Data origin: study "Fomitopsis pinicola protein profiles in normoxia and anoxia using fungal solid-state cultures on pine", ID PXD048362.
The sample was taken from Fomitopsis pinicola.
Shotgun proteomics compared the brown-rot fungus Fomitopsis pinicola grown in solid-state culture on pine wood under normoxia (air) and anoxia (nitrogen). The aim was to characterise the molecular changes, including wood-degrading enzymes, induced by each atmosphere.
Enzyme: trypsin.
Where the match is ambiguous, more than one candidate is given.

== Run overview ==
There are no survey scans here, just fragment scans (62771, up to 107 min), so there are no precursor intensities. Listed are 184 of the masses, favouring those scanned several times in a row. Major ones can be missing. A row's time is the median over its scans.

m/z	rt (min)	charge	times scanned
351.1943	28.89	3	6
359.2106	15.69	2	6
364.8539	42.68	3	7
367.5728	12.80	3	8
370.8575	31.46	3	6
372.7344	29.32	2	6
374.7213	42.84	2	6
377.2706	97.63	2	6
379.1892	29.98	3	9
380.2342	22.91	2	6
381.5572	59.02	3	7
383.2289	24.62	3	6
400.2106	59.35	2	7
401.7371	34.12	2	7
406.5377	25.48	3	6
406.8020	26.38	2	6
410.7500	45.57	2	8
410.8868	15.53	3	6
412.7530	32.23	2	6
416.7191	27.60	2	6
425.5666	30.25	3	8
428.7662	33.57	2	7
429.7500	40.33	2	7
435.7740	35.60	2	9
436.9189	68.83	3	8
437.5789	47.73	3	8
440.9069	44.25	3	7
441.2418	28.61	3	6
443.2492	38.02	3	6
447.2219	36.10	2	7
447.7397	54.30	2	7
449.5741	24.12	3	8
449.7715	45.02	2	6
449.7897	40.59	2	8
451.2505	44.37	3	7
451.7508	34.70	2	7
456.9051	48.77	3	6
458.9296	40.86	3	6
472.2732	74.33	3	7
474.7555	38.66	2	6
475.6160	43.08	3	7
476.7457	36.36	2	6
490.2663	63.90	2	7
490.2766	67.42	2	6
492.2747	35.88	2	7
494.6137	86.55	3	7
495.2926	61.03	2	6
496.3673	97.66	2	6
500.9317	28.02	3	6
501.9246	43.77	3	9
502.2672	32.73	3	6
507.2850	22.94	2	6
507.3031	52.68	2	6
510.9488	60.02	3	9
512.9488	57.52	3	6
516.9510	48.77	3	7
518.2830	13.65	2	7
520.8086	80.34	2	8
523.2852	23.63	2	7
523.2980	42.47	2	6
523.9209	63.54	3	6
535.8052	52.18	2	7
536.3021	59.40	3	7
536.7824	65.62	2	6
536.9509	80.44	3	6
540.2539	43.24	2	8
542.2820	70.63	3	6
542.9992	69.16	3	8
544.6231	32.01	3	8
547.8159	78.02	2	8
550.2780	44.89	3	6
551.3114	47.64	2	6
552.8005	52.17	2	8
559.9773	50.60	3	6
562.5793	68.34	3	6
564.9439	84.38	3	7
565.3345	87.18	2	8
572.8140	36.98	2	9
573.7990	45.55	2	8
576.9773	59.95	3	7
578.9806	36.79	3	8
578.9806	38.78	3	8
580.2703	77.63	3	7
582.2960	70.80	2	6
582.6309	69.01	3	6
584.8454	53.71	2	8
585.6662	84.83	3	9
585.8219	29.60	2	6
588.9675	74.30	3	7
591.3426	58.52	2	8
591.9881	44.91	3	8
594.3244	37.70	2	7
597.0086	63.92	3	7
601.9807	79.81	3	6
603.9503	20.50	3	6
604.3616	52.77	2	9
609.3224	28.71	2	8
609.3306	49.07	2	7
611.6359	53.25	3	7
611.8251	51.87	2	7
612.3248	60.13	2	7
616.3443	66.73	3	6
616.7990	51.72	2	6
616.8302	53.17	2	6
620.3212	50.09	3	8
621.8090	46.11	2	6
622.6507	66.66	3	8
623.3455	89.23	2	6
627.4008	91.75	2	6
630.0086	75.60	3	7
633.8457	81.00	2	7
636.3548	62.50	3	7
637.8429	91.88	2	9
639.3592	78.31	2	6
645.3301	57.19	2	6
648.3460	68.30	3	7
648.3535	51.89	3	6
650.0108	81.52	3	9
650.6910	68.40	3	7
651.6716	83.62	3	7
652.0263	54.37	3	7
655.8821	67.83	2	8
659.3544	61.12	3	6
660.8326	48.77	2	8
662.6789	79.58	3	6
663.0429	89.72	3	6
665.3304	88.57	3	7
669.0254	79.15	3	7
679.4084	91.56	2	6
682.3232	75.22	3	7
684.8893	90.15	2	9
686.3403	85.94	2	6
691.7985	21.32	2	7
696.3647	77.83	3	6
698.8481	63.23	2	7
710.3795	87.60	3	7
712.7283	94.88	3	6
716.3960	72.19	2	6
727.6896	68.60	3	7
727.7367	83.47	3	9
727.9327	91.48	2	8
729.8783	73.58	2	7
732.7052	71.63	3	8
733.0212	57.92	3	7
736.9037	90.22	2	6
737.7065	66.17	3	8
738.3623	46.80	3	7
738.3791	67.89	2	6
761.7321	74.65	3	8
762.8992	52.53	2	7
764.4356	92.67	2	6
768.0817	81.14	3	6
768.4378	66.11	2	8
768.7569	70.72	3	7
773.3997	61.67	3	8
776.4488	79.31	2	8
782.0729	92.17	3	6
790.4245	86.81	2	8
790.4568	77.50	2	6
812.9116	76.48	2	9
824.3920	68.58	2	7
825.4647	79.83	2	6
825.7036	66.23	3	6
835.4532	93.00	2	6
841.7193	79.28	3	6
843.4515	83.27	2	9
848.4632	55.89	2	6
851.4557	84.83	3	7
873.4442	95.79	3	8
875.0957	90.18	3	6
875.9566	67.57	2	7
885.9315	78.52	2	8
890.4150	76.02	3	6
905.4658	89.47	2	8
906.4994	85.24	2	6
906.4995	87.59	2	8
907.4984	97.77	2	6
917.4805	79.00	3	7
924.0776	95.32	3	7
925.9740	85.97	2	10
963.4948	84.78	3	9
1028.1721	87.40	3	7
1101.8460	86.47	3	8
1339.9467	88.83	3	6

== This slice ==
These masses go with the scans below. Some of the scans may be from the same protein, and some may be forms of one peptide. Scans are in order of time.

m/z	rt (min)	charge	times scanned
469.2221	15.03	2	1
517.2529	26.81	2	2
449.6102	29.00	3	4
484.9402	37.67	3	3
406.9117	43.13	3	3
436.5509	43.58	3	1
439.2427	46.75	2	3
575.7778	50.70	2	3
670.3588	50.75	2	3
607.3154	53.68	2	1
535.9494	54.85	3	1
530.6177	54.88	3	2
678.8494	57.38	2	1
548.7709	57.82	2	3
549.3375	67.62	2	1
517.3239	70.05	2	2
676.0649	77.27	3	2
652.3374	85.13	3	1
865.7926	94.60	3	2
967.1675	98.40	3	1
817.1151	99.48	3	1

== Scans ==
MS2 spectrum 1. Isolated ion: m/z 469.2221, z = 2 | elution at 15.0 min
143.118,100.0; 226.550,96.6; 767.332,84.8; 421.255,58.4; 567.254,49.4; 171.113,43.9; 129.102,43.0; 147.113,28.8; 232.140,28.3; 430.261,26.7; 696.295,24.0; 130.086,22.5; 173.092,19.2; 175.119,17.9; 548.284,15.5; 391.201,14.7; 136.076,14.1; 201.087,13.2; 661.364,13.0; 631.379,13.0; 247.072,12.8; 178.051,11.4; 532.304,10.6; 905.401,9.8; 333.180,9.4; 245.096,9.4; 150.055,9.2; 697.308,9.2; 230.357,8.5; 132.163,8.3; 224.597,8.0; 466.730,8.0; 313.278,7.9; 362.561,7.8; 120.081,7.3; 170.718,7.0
Peak labels: [(175.119, "y1"), (232.140, "y2"), (567.254, "y5"), (696.295, "y6"), (767.332, "y7"), (171.113, "b2"), (143.118, "a2"), (173.092, "internal AE-CO"), (201.087, "internal AE"), (136.076, "Imm-Y")]
Peptide matches: {"AVAEGYDGR": "almost certain"}

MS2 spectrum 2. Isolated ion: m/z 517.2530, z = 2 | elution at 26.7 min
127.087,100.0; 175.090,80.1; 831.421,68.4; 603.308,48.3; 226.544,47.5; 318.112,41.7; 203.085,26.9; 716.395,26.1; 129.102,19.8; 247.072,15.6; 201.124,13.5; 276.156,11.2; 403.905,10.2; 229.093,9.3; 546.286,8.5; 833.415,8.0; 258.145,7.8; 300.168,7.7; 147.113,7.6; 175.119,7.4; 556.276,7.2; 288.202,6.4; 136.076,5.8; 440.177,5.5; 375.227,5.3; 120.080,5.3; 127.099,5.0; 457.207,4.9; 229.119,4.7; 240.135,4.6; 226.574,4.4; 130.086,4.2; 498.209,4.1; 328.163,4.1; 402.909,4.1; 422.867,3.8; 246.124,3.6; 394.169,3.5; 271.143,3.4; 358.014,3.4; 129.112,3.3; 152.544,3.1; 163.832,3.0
Peak labels: [(147.113, "y1"), (276.156, "y2"), (375.227, "y3"), (546.286, "y5"), (603.308, "y6"), (716.395, "y7"), (831.421, "y8"), (203.085, "b2"), (318.112, "b3"), (129.102, "y1-H2O"), (130.086, "y1-NH3"), (258.145, "y2-H2O"), (175.090, "a2"), (201.124, "internal DL-CO"), (229.093, "internal GGN"), (229.119, "internal DL"), (328.163, "internal GGNV")]
Peptide matches: {"AMDLGGNVEK": "almost certain"}

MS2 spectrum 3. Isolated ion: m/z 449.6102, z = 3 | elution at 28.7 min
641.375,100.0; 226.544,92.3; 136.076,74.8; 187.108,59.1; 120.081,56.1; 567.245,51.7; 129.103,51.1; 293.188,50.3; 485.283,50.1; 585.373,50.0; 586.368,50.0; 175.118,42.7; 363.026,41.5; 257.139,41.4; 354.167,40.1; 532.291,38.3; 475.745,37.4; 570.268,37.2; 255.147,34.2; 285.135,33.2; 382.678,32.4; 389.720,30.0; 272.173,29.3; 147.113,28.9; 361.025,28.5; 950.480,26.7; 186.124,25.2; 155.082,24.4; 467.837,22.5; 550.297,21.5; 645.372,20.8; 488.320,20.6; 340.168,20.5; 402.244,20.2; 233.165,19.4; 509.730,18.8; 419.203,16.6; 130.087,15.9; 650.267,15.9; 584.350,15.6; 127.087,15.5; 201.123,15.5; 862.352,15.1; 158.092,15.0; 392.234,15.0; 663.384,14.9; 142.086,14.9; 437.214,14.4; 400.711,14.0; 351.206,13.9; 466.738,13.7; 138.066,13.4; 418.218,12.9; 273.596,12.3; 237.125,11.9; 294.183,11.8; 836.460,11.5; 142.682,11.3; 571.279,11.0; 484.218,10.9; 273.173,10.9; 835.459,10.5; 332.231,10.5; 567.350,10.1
Peak labels: [(147.113, "y1"), (332.231, "y3"), (488.320, "y5"), (585.373, "y6"), (293.188, "y6²⁺"), (437.214, "b4"), (550.297, "b5"), (663.384, "b6"), (129.103, "y1-H2O"), (130.087, "y1-NH3"), (419.203, "b4-H2O"), (532.291, "b5-H2O"), (645.372, "b6-H2O"), (201.123, "a2")]
Peptide matches: {"EVAHILVPGVGKK": "almost certain"}

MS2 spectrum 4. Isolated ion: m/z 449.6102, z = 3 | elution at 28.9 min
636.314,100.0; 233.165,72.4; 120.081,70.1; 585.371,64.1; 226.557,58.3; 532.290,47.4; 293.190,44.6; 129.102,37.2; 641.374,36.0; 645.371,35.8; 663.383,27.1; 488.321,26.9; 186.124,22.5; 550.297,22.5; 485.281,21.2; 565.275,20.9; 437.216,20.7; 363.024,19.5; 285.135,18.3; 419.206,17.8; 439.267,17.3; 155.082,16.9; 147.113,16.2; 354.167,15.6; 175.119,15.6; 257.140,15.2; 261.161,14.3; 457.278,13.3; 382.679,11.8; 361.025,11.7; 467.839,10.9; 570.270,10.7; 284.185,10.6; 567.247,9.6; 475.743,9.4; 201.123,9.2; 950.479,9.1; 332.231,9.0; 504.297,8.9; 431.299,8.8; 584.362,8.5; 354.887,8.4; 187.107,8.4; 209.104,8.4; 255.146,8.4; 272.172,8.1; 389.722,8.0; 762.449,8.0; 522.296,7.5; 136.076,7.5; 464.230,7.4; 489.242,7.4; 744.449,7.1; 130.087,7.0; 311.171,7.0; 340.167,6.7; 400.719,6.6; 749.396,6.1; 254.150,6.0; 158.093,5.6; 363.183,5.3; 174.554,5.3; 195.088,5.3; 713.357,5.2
The same precursor as scan 3 and at about the same time. The peaks in common include that scan's b4, b5, b6, y1, y3, y5, y6 and y6²⁺.
Peak labels: [(147.113, "y1"), (332.231, "y3"), (431.299, "y4"), (488.321, "y5"), (585.371, "y6"), (293.190, "y6²⁺"), (437.216, "b4"), (550.297, "b5"), (663.383, "b6"), (762.449, "b7"), (129.102, "y1-H2O"), (130.087, "y1-NH3"), (419.206, "b4-H2O"), (532.290, "b5-H2O"), (645.371, "b6-H2O"), (744.449, "b7-H2O"), (201.123, "a2"), (254.150, "internal VPG"), (311.171, "internal PGVG"), (439.267, "internal PGVGK")]
Peptide matches: {"EVAHILVPGVGKK": "almost certain"}

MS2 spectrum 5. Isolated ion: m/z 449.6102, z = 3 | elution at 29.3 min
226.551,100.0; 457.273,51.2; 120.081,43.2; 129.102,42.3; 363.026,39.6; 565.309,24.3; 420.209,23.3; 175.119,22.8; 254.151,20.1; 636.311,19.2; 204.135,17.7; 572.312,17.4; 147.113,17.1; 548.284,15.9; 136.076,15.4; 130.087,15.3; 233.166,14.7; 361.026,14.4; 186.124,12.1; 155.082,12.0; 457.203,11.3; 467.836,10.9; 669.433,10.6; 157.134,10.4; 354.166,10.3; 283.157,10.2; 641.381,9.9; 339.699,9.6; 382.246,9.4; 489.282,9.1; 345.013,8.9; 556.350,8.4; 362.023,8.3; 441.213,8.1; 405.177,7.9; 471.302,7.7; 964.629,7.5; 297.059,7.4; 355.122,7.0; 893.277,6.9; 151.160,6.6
Peak labels: [(147.113, "y1"), (204.135, "y2"), (457.273, "y5"), (556.350, "y6"), (669.433, "y7"), (565.309, "b5"), (283.157, "b5²⁺"), (339.699, "b6²⁺"), (129.102, "y1-H2O"), (130.087, "y1-NH3"), (186.124, "y2-H2O"), (548.284, "b5-NH3"), (254.151, "internal VPG")]
Peptide matches: {"KEVAHILVPGVGK": "almost certain"}

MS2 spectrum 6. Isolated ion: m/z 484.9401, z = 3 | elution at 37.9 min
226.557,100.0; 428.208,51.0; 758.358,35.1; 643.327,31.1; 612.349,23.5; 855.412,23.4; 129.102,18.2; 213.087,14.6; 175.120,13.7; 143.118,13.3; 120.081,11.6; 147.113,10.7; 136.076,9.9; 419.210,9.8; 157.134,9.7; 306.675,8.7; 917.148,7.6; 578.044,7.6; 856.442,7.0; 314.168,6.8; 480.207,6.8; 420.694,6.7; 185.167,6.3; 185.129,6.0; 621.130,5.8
Peak labels: [(147.113, "y1"), (612.349, "y5"), (306.675, "y5²⁺"), (185.129, "b2"), (314.168, "b3"), (129.102, "y1-H2O"), (157.134, "a2")]
Peptide matches: {"LAEVSEIVPPDRK": "more likely than not"}

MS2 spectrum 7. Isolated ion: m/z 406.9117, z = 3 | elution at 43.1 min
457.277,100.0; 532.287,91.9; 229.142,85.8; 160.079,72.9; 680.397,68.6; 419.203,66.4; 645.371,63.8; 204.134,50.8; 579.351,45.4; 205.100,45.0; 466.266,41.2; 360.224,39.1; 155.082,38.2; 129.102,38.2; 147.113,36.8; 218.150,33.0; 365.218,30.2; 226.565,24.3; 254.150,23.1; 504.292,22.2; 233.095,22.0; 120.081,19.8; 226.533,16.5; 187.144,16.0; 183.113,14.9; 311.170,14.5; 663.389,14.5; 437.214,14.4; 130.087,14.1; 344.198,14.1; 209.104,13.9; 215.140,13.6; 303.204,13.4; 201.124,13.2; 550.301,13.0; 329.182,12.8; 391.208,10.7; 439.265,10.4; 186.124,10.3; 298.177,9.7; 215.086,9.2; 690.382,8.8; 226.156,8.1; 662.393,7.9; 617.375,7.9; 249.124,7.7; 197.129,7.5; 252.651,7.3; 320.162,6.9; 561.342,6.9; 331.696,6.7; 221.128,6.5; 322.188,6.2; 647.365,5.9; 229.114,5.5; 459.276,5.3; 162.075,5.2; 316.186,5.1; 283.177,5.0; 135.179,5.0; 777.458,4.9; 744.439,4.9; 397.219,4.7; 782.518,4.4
Against scan 3, the neutral mass is about 128.10 Da lighter. The peaks in common include that scan's b4, b5, b6 and y1. Moved by the same mass, divided by the ion's charge: that scan's y3 to 204.134 (y2 here), y5 to 360.224 (y4 here), y6 to 457.277 (y5 here), y6²⁺ to 229.142 (y5²⁺ here).
Peak labels: [(147.113, "y1"), (204.134, "y2"), (303.204, "y3"), (360.224, "y4"), (457.277, "y5"), (229.142, "y5²⁺"), (782.518, "y8"), (437.214, "b4"), (550.301, "b5"), (663.389, "b6"), (129.102, "y1-H2O"), (130.087, "y1-NH3"), (186.124, "y2-H2O"), (419.203, "b4-H2O"), (532.287, "b5-H2O"), (645.371, "b6-H2O"), (744.439, "b7-H2O"), (201.124, "a2"), (155.082, "internal PG"), (197.129, "internal VP"), (209.104, "internal AH"), (254.150, "internal VPG"), (311.170, "internal PGVG"), (322.188, "internal AHI")]
Peptide matches: {"EVAHILVPGVGK": "almost certain"}
Likely interfering peptide: MTLTFAK [z=2] - y2 218.150, b2 233.095, y3 365.218, y4 466.266, y5 579.351, y6 680.397

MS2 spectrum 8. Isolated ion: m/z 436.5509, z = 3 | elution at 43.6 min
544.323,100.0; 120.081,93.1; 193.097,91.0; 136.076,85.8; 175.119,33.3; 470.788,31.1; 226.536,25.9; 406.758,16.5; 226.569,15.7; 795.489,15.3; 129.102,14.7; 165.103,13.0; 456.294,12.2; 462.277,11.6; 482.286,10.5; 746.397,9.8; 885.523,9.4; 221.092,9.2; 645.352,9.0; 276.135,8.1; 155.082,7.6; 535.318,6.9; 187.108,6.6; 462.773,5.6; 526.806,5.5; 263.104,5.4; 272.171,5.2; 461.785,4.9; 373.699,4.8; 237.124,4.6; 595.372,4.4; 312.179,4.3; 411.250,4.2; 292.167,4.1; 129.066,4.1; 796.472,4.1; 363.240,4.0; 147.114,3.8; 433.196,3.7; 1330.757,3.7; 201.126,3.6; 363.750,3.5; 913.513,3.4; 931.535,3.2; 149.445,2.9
Peak labels: [(175.119, "y1"), (312.179, "y2"), (411.250, "y3"), (482.286, "y4"), (645.352, "y5"), (746.397, "y6"), (373.699, "y6²⁺"), (120.081, "Imm-F"), (136.076, "Imm-Y")]
Peptide matches: {"EAFDVTYAVHR": "almost certain"}

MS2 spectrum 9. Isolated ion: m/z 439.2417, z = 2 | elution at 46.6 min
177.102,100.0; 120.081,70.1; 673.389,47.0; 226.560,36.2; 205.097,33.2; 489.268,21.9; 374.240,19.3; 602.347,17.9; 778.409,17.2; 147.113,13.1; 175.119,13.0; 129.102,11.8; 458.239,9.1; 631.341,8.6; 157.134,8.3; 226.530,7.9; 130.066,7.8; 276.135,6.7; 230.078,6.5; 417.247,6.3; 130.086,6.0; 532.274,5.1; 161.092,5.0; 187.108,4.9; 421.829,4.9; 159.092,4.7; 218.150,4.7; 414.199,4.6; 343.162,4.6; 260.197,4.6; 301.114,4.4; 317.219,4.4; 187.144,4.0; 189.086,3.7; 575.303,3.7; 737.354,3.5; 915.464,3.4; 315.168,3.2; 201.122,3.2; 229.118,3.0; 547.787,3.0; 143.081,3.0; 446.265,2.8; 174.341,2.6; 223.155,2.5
Peak labels: [(147.113, "y1"), (260.197, "y2"), (317.219, "y3"), (374.240, "y4"), (489.268, "y5"), (602.347, "y6"), (673.389, "y7"), (205.097, "b2"), (276.135, "b3"), (129.102, "y1-H2O"), (130.086, "y1-NH3"), (177.102, "a2"), (201.122, "internal ID-CO"), (229.118, "internal ID"), (230.078, "internal DGG"), (343.162, "internal IDGG"), (120.081, "Imm-F")]
Peptide matches: {"GFAIDGGLK": "almost certain"}
Likely interfering peptide: TSTLHFVDIER [z=3] - y1 175.119, b2 189.086, y3 417.247, y4 532.274, y5 631.341, y6 778.409, y7 915.464

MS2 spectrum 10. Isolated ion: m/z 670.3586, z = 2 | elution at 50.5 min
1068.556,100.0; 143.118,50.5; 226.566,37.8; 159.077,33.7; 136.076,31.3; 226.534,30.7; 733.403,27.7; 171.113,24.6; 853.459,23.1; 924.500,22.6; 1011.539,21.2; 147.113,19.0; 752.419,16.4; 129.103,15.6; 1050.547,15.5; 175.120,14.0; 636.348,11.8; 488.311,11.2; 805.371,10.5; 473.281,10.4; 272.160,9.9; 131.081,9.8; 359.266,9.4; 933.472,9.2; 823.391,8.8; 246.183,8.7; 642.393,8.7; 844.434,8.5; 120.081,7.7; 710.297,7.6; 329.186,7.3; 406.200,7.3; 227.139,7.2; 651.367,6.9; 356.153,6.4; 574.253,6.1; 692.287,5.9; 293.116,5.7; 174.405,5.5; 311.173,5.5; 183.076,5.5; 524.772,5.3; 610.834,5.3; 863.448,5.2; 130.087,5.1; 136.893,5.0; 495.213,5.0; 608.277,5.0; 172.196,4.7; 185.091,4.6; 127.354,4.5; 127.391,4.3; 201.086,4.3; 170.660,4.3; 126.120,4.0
Peak labels: [(147.113, "y1"), (246.183, "y2"), (359.266, "y3"), (488.311, "y4"), (651.367, "y5"), (752.419, "y6"), (853.459, "y7"), (924.500, "y8"), (1011.539, "y9"), (1068.556, "y10"), (159.077, "b2"), (272.160, "b3"), (329.186, "b4"), (129.103, "y1-H2O"), (130.087, "y1-NH3"), (1050.547, "y10-H2O"), (610.834, "y12-H2O²⁺"), (311.173, "b4-H2O"), (131.081, "a2"), (143.118, "internal GI-CO"), (171.113, "internal GI"), (293.116, "internal YE"), (406.200, "internal YEL"), (495.213, "internal TTYE"), (136.076, "Imm-Y")]
Peptide matches: {"TGIGSATTYELVK": "almost certain"}

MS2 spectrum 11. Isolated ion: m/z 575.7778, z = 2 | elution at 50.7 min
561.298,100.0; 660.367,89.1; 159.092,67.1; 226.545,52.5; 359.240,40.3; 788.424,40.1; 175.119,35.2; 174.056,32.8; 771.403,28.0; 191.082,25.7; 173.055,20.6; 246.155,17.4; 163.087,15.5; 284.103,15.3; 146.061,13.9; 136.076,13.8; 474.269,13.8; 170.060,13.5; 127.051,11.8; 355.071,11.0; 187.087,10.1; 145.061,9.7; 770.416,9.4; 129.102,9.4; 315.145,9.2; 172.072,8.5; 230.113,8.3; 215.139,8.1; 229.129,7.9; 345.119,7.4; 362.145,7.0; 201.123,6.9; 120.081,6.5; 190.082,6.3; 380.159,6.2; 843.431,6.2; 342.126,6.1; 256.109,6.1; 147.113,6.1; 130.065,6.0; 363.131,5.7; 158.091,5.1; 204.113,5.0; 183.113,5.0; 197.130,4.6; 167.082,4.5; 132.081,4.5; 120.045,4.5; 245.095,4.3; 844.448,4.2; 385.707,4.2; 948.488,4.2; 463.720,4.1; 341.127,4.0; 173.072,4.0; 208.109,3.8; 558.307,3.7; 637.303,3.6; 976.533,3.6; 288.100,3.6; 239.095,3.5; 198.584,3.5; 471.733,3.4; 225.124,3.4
Peak labels: [(175.119, "y1"), (246.155, "y2"), (474.269, "y4"), (561.298, "y5"), (660.367, "y6"), (173.055, "b2"), (158.091, "y1-NH3"), (229.129, "y2-NH3"), (341.127, "b3-H2O"), (145.061, "a2"), (159.092, "Imm-W")]
Peptide matches: {"GDWMVSEVAR picked at isotope +1": "highly likely"}

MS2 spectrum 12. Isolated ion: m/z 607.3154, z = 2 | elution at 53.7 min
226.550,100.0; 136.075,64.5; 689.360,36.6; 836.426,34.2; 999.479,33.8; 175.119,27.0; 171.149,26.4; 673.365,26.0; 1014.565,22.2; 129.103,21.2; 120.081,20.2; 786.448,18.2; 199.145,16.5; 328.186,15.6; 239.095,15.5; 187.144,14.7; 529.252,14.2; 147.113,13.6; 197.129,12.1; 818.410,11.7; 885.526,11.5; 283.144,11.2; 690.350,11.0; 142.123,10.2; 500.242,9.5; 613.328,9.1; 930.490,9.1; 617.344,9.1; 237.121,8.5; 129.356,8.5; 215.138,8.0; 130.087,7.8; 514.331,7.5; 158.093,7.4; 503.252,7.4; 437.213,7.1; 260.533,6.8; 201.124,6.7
Peak labels: [(175.119, "y1"), (689.360, "y6"), (836.426, "y7"), (999.479, "y8"), (500.242, "y8²⁺"), (215.138, "b2"), (158.093, "y1-NH3"), (818.410, "y7-H2O"), (197.129, "b2-H2O"), (187.144, "a2"), (120.081, "Imm-F"), (136.075, "Imm-Y")]
Peptide matches: {"LTYFSENLAR": "more likely than not"}

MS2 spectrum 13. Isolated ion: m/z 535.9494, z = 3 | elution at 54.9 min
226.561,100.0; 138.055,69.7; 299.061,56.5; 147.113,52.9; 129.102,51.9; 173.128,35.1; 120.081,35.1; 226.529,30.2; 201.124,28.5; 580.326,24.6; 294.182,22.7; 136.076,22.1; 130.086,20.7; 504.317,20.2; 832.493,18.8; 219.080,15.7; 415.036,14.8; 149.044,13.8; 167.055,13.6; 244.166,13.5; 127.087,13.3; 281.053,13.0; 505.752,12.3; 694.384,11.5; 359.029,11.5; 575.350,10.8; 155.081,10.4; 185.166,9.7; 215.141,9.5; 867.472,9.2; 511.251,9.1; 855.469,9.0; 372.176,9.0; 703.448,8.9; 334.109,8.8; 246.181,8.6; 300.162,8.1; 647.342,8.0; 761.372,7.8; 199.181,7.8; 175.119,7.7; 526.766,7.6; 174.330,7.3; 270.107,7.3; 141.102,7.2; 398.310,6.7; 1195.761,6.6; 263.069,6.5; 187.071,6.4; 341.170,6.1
Peak labels: [(147.113, "y1"), (294.182, "y2"), (504.317, "y4"), (575.350, "y5"), (703.448, "y6"), (832.493, "y7"), (580.326, "y11²⁺"), (694.384, "y13²⁺"), (219.080, "b2"), (334.109, "b3"), (129.102, "y1-H2O"), (130.086, "y1-NH3"), (155.081, "b2-CH4SO"), (270.107, "b3-CH4SO"), (120.081, "Imm-F")]
Peptide matches: {"AM(ox)DLGGNVEKAPIFK": "almost certain"}

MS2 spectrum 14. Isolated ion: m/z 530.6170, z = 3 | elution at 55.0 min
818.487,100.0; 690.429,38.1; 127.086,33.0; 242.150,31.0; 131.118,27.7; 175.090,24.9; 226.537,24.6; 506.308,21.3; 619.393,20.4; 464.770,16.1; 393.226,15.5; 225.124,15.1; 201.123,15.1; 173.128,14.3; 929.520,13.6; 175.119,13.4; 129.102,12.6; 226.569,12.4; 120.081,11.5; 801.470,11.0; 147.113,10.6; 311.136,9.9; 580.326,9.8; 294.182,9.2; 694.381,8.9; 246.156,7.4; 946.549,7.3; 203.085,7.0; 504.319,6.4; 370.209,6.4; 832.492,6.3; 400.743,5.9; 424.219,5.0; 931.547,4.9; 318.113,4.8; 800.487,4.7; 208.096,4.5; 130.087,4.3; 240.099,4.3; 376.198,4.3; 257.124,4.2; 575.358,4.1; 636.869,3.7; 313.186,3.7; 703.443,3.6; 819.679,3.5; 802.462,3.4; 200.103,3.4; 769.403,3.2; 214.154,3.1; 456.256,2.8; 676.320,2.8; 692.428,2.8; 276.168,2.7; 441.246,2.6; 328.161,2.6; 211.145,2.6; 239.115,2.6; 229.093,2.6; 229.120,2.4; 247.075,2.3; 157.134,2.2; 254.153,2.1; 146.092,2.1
Relative to scan 13, this peptide measures about 16.00 Da lighter. The peaks in common include scan 13's y1, y2, y4, y5, y6, y7, y11²⁺ and y13²⁺. Shifted by that mass: that scan's b2 to 203.085, b3 to 318.113.
Peak labels: [(147.113, "y1"), (294.182, "y2"), (504.319, "y4"), (575.358, "y5"), (703.443, "y6"), (832.492, "y7"), (580.326, "y11²⁺"), (636.869, "y12²⁺"), (694.381, "y13²⁺"), (203.085, "b2"), (318.113, "b3"), (129.102, "y1-H2O"), (130.087, "y1-NH3"), (175.090, "a2"), (120.081, "Imm-F")]
Peptide matches: {"AMDLGGNVEKAPIFK": "almost certain"}
Likely interfering peptide: IQQALLFAR [z=2] - y1 175.119, b2 242.150, y2 246.156, b3 370.209, y3 393.226, b4 441.246, y4 506.308, y5 619.393, y6 690.429, y7 818.487, y8 946.549

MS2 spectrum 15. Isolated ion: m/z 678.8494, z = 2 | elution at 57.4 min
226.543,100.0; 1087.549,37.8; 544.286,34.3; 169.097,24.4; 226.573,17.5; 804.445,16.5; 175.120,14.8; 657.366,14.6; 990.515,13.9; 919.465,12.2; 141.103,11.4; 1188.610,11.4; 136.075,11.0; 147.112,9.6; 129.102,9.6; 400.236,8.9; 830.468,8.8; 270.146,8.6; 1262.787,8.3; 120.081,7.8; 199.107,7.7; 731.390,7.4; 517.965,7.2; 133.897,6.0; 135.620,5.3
Peak labels: [(175.120, "y1"), (400.236, "y3"), (544.286, "y5"), (657.366, "y6"), (804.445, "y7"), (919.465, "y8"), (990.515, "y9"), (1087.549, "y10"), (1188.610, "y11"), (169.097, "b2"), (270.146, "b3"), (141.103, "a2"), (199.107, "internal PT"), (120.081, "Imm-F")]
Peptide matches: {"APTPADFLGSPQR": "almost certain"}

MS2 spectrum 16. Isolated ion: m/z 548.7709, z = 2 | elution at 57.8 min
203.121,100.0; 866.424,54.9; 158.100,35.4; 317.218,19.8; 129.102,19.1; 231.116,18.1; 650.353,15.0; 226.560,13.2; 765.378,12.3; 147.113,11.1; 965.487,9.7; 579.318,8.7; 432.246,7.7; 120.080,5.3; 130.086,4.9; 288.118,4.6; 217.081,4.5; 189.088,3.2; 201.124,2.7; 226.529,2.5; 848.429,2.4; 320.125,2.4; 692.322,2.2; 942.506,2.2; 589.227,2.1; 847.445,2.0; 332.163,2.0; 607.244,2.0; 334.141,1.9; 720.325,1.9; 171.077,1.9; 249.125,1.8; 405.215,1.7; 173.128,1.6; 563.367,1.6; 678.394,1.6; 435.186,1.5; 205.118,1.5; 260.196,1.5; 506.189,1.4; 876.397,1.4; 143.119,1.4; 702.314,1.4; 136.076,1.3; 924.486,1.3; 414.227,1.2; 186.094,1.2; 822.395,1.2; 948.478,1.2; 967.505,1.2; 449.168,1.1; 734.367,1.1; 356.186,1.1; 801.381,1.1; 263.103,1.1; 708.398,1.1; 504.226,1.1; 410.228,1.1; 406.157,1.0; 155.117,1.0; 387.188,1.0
Peak labels: [(147.113, "y1"), (260.196, "y2"), (317.218, "y3"), (432.246, "y4"), (579.318, "y5"), (650.353, "y6"), (765.378, "y7"), (866.424, "y8"), (965.487, "y9"), (231.116, "b2"), (332.163, "b3"), (129.102, "y1-H2O"), (130.086, "y1-NH3"), (948.478, "y9-NH3"), (203.121, "a2"), (173.128, "internal VT-CO"), (189.088, "internal TD-CO"), (201.124, "internal VT"), (217.081, "internal TD"), (263.103, "internal FD"), (288.118, "internal TDA"), (320.125, "internal FDG"), (334.141, "internal DAF"), (387.188, "internal VTDA"), (435.186, "internal TDAF"), (449.168, "internal DAFD"), (120.080, "Imm-F")]
Peptide matches: {"MVTDAFDGLK": "almost certain"}

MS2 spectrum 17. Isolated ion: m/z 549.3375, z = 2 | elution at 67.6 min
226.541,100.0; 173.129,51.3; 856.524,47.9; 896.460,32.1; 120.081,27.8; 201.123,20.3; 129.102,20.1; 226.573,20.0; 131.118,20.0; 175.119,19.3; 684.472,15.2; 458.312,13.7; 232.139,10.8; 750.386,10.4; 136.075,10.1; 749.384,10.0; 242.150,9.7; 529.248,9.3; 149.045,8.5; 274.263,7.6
Peak labels: [(175.119, "y1"), (232.139, "y2"), (458.312, "y4"), (684.472, "y6"), (856.524, "y8"), (242.150, "b2")]
Peptide matches: {"LQGDLIILGR": "almost certain"}

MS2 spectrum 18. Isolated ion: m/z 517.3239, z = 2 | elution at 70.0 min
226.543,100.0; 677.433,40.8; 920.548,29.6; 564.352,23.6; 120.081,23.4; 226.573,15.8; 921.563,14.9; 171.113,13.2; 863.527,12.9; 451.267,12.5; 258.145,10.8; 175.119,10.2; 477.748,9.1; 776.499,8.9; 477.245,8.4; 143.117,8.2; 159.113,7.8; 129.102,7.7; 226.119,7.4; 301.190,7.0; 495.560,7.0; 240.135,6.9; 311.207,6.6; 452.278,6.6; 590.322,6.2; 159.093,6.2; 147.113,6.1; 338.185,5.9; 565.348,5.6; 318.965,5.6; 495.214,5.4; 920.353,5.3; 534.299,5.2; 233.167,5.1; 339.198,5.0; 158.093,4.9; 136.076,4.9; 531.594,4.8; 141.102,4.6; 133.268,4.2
Peak labels: -
Peptide matches: none found

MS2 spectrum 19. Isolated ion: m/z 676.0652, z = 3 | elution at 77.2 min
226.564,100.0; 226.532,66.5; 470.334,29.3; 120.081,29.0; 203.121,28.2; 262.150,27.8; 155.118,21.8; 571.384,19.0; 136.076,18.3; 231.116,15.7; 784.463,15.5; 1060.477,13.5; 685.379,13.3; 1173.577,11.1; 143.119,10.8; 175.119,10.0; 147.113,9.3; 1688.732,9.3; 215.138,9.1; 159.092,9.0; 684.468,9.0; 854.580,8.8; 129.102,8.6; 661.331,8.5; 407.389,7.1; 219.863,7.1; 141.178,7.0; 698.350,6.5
Peak labels: [(147.113, "y1"), (470.334, "y4"), (571.384, "y5"), (684.468, "y6"), (854.580, "y8"), (784.463, "b8"), (129.102, "y1-H2O")]
Peptide matches: {"KADISVAVATDTGLITPIIK": "highly likely"}

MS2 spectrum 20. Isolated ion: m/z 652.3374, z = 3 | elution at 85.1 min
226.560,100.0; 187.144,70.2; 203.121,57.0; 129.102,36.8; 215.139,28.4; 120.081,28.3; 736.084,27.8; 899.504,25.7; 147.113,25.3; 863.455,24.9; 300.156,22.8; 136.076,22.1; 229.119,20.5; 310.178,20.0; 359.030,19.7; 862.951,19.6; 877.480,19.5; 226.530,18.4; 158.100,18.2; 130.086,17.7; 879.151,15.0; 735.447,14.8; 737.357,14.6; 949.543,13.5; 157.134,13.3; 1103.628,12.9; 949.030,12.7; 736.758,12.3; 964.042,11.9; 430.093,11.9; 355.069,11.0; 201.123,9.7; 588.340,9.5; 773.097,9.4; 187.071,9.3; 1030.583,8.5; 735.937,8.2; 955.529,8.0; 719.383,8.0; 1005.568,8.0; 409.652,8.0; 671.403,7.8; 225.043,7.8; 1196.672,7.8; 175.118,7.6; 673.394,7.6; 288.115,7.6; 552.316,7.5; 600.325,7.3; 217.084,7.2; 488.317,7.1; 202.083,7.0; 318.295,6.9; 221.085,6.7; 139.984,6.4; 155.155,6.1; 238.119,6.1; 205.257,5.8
Peak labels: [(147.113, "y1"), (673.394, "y7"), (877.480, "y9"), (1005.568, "y10"), (588.340, "y12²⁺"), (719.383, "y14²⁺"), (862.951, "y17²⁺"), (129.102, "y1-H2O"), (130.086, "y1-NH3"), (203.121, "a2"), (300.156, "internal AID"), (120.081, "Imm-F"), (863.455, "y17²⁺ M+1")]
Peptide matches: {"MVTDAFDGLKGFAIDGGLK": "highly likely"}

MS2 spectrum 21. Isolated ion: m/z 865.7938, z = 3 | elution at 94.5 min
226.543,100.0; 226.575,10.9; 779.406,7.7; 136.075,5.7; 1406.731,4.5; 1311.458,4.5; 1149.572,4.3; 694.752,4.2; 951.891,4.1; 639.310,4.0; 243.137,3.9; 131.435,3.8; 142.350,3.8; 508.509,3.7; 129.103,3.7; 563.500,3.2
Peak labels: -
Peptide matches: unassigned

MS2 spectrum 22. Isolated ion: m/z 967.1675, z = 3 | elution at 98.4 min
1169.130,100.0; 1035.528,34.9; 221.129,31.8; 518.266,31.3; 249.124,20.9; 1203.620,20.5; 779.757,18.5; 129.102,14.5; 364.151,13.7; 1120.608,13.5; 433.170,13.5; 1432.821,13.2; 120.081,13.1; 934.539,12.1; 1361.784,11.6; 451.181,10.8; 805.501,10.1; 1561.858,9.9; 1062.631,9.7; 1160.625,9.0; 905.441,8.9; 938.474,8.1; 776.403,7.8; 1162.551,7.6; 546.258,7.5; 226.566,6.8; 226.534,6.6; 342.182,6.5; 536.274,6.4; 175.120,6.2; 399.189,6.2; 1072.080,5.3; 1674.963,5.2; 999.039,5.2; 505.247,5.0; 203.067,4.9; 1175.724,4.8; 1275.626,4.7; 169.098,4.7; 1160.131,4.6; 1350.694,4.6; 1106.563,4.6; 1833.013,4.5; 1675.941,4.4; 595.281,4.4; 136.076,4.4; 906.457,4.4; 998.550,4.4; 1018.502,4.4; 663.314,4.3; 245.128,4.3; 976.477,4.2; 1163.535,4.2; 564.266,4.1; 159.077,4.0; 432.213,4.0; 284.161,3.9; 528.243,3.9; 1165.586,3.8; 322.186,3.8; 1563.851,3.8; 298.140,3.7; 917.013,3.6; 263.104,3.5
Peak labels: [(595.281, "y5"), (938.474, "y8"), (1035.528, "y9"), (518.266, "y9²⁺"), (1106.563, "y10"), (1203.620, "y11"), (1350.694, "y12"), (159.077, "b2"), (129.102, "y1-H2O"), (1018.502, "y9-NH3"), (342.182, "internal PPF"), (120.081, "Imm-F"), (136.076, "Imm-Y")]
Peptide matches: {"TGIGSATTYELVKDLFPAPPFVNYGNK": "highly likely"}

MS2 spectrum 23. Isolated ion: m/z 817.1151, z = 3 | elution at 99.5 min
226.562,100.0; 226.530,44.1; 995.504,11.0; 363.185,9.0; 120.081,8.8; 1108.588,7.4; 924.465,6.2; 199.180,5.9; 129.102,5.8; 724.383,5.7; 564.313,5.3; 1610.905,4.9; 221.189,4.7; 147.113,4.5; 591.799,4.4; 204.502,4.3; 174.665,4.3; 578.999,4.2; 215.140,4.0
Peak labels: [(147.113, "y1"), (363.185, "y3"), (724.383, "y6"), (924.465, "y8"), (995.504, "y9"), (1108.588, "y10"), (129.102, "y1-H2O"), (199.180, "a2"), (120.081, "Imm-F")]
Peptide matches: {"LIGNSMILGSLEILAEAFTLSEK": "highly likely"}

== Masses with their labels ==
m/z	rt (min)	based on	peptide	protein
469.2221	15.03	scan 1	AVAEGYDGR	Protein kinase domain-containing protein (S8EDT8)
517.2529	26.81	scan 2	AMDLGGNVEK	NAD-binding protein (S8FYR4)
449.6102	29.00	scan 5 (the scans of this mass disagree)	KEVAHILVPGVGK	NAD-binding protein (S8FYR4)
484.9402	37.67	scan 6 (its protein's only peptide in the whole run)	LAEVSEIVPPDRK (uncertain)	Uncharacterized protein (S8FPI7), if the peptide is right (rests on one peptide)
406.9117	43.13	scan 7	EVAHILVPGVGK	NAD-binding protein (S8FYR4)
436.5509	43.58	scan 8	EAFDVTYAVHR	Protein kinase domain-containing protein (S8EDT8)
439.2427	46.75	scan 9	GFAIDGGLK	NAD-binding protein (S8FYR4)
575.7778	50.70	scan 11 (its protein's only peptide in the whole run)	GDWMVSEVAR picked at isotope +1	Formate dehydrogenase (A0A165SJZ2) (rests on one peptide)
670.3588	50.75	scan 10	TGIGSATTYELVK	NAD-binding protein (S8FYR4)
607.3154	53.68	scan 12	LTYFSENLAR (uncertain)	Protein kinase domain-containing protein (S8EDT8), if the peptide is right
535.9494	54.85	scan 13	AM(ox)DLGGNVEKAPIFK	NAD-binding protein (S8FYR4)
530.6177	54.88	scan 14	AMDLGGNVEKAPIFK	NAD-binding protein (S8FYR4)
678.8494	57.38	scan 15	APTPADFLGSPQR	PABS domain-containing protein (S8F9P5)
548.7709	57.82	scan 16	MVTDAFDGLK	NAD-binding protein (S8FYR4)
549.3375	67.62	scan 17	LQGDLIILGR	DUF155 domain-containing protein (A0A165TN93)
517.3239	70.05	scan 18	unknown	-
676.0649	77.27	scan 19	KADISVAVATDTGLITPIIK	Acetyltransferase component of pyruvate dehydrogenase complex (S8EFU5)
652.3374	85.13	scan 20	MVTDAFDGLKGFAIDGGLK	NAD-binding protein (S8FYR4)
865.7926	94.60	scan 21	unknown	-
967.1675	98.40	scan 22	TGIGSATTYELVKDLFPAPPFVNYGNK	NAD-binding protein (S8FYR4)
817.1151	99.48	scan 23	LIGNSMILGSLEILAEAFTLSEK	NAD-binding protein (S8FYR4)

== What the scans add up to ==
- Scans 1 and 8: 2 peptides of Protein kinase domain-containing protein (FOMPIDRAFT_1035546, S8EDT8, Fomitopsis schrenkii). These scans cover residues 457-467 and 530-538 of its 599 residues. Scan 12 may belong here too.
- Scans 2, 3, 4, 5, 7, 9, 10, 13, 14, 16, 20, 22 and 23: 11 peptides of NAD-binding protein (FOMPIDRAFT_160588, S8FYR4, Fomitopsis schrenkii). These scans cover residues 181-278 of its 355 residues.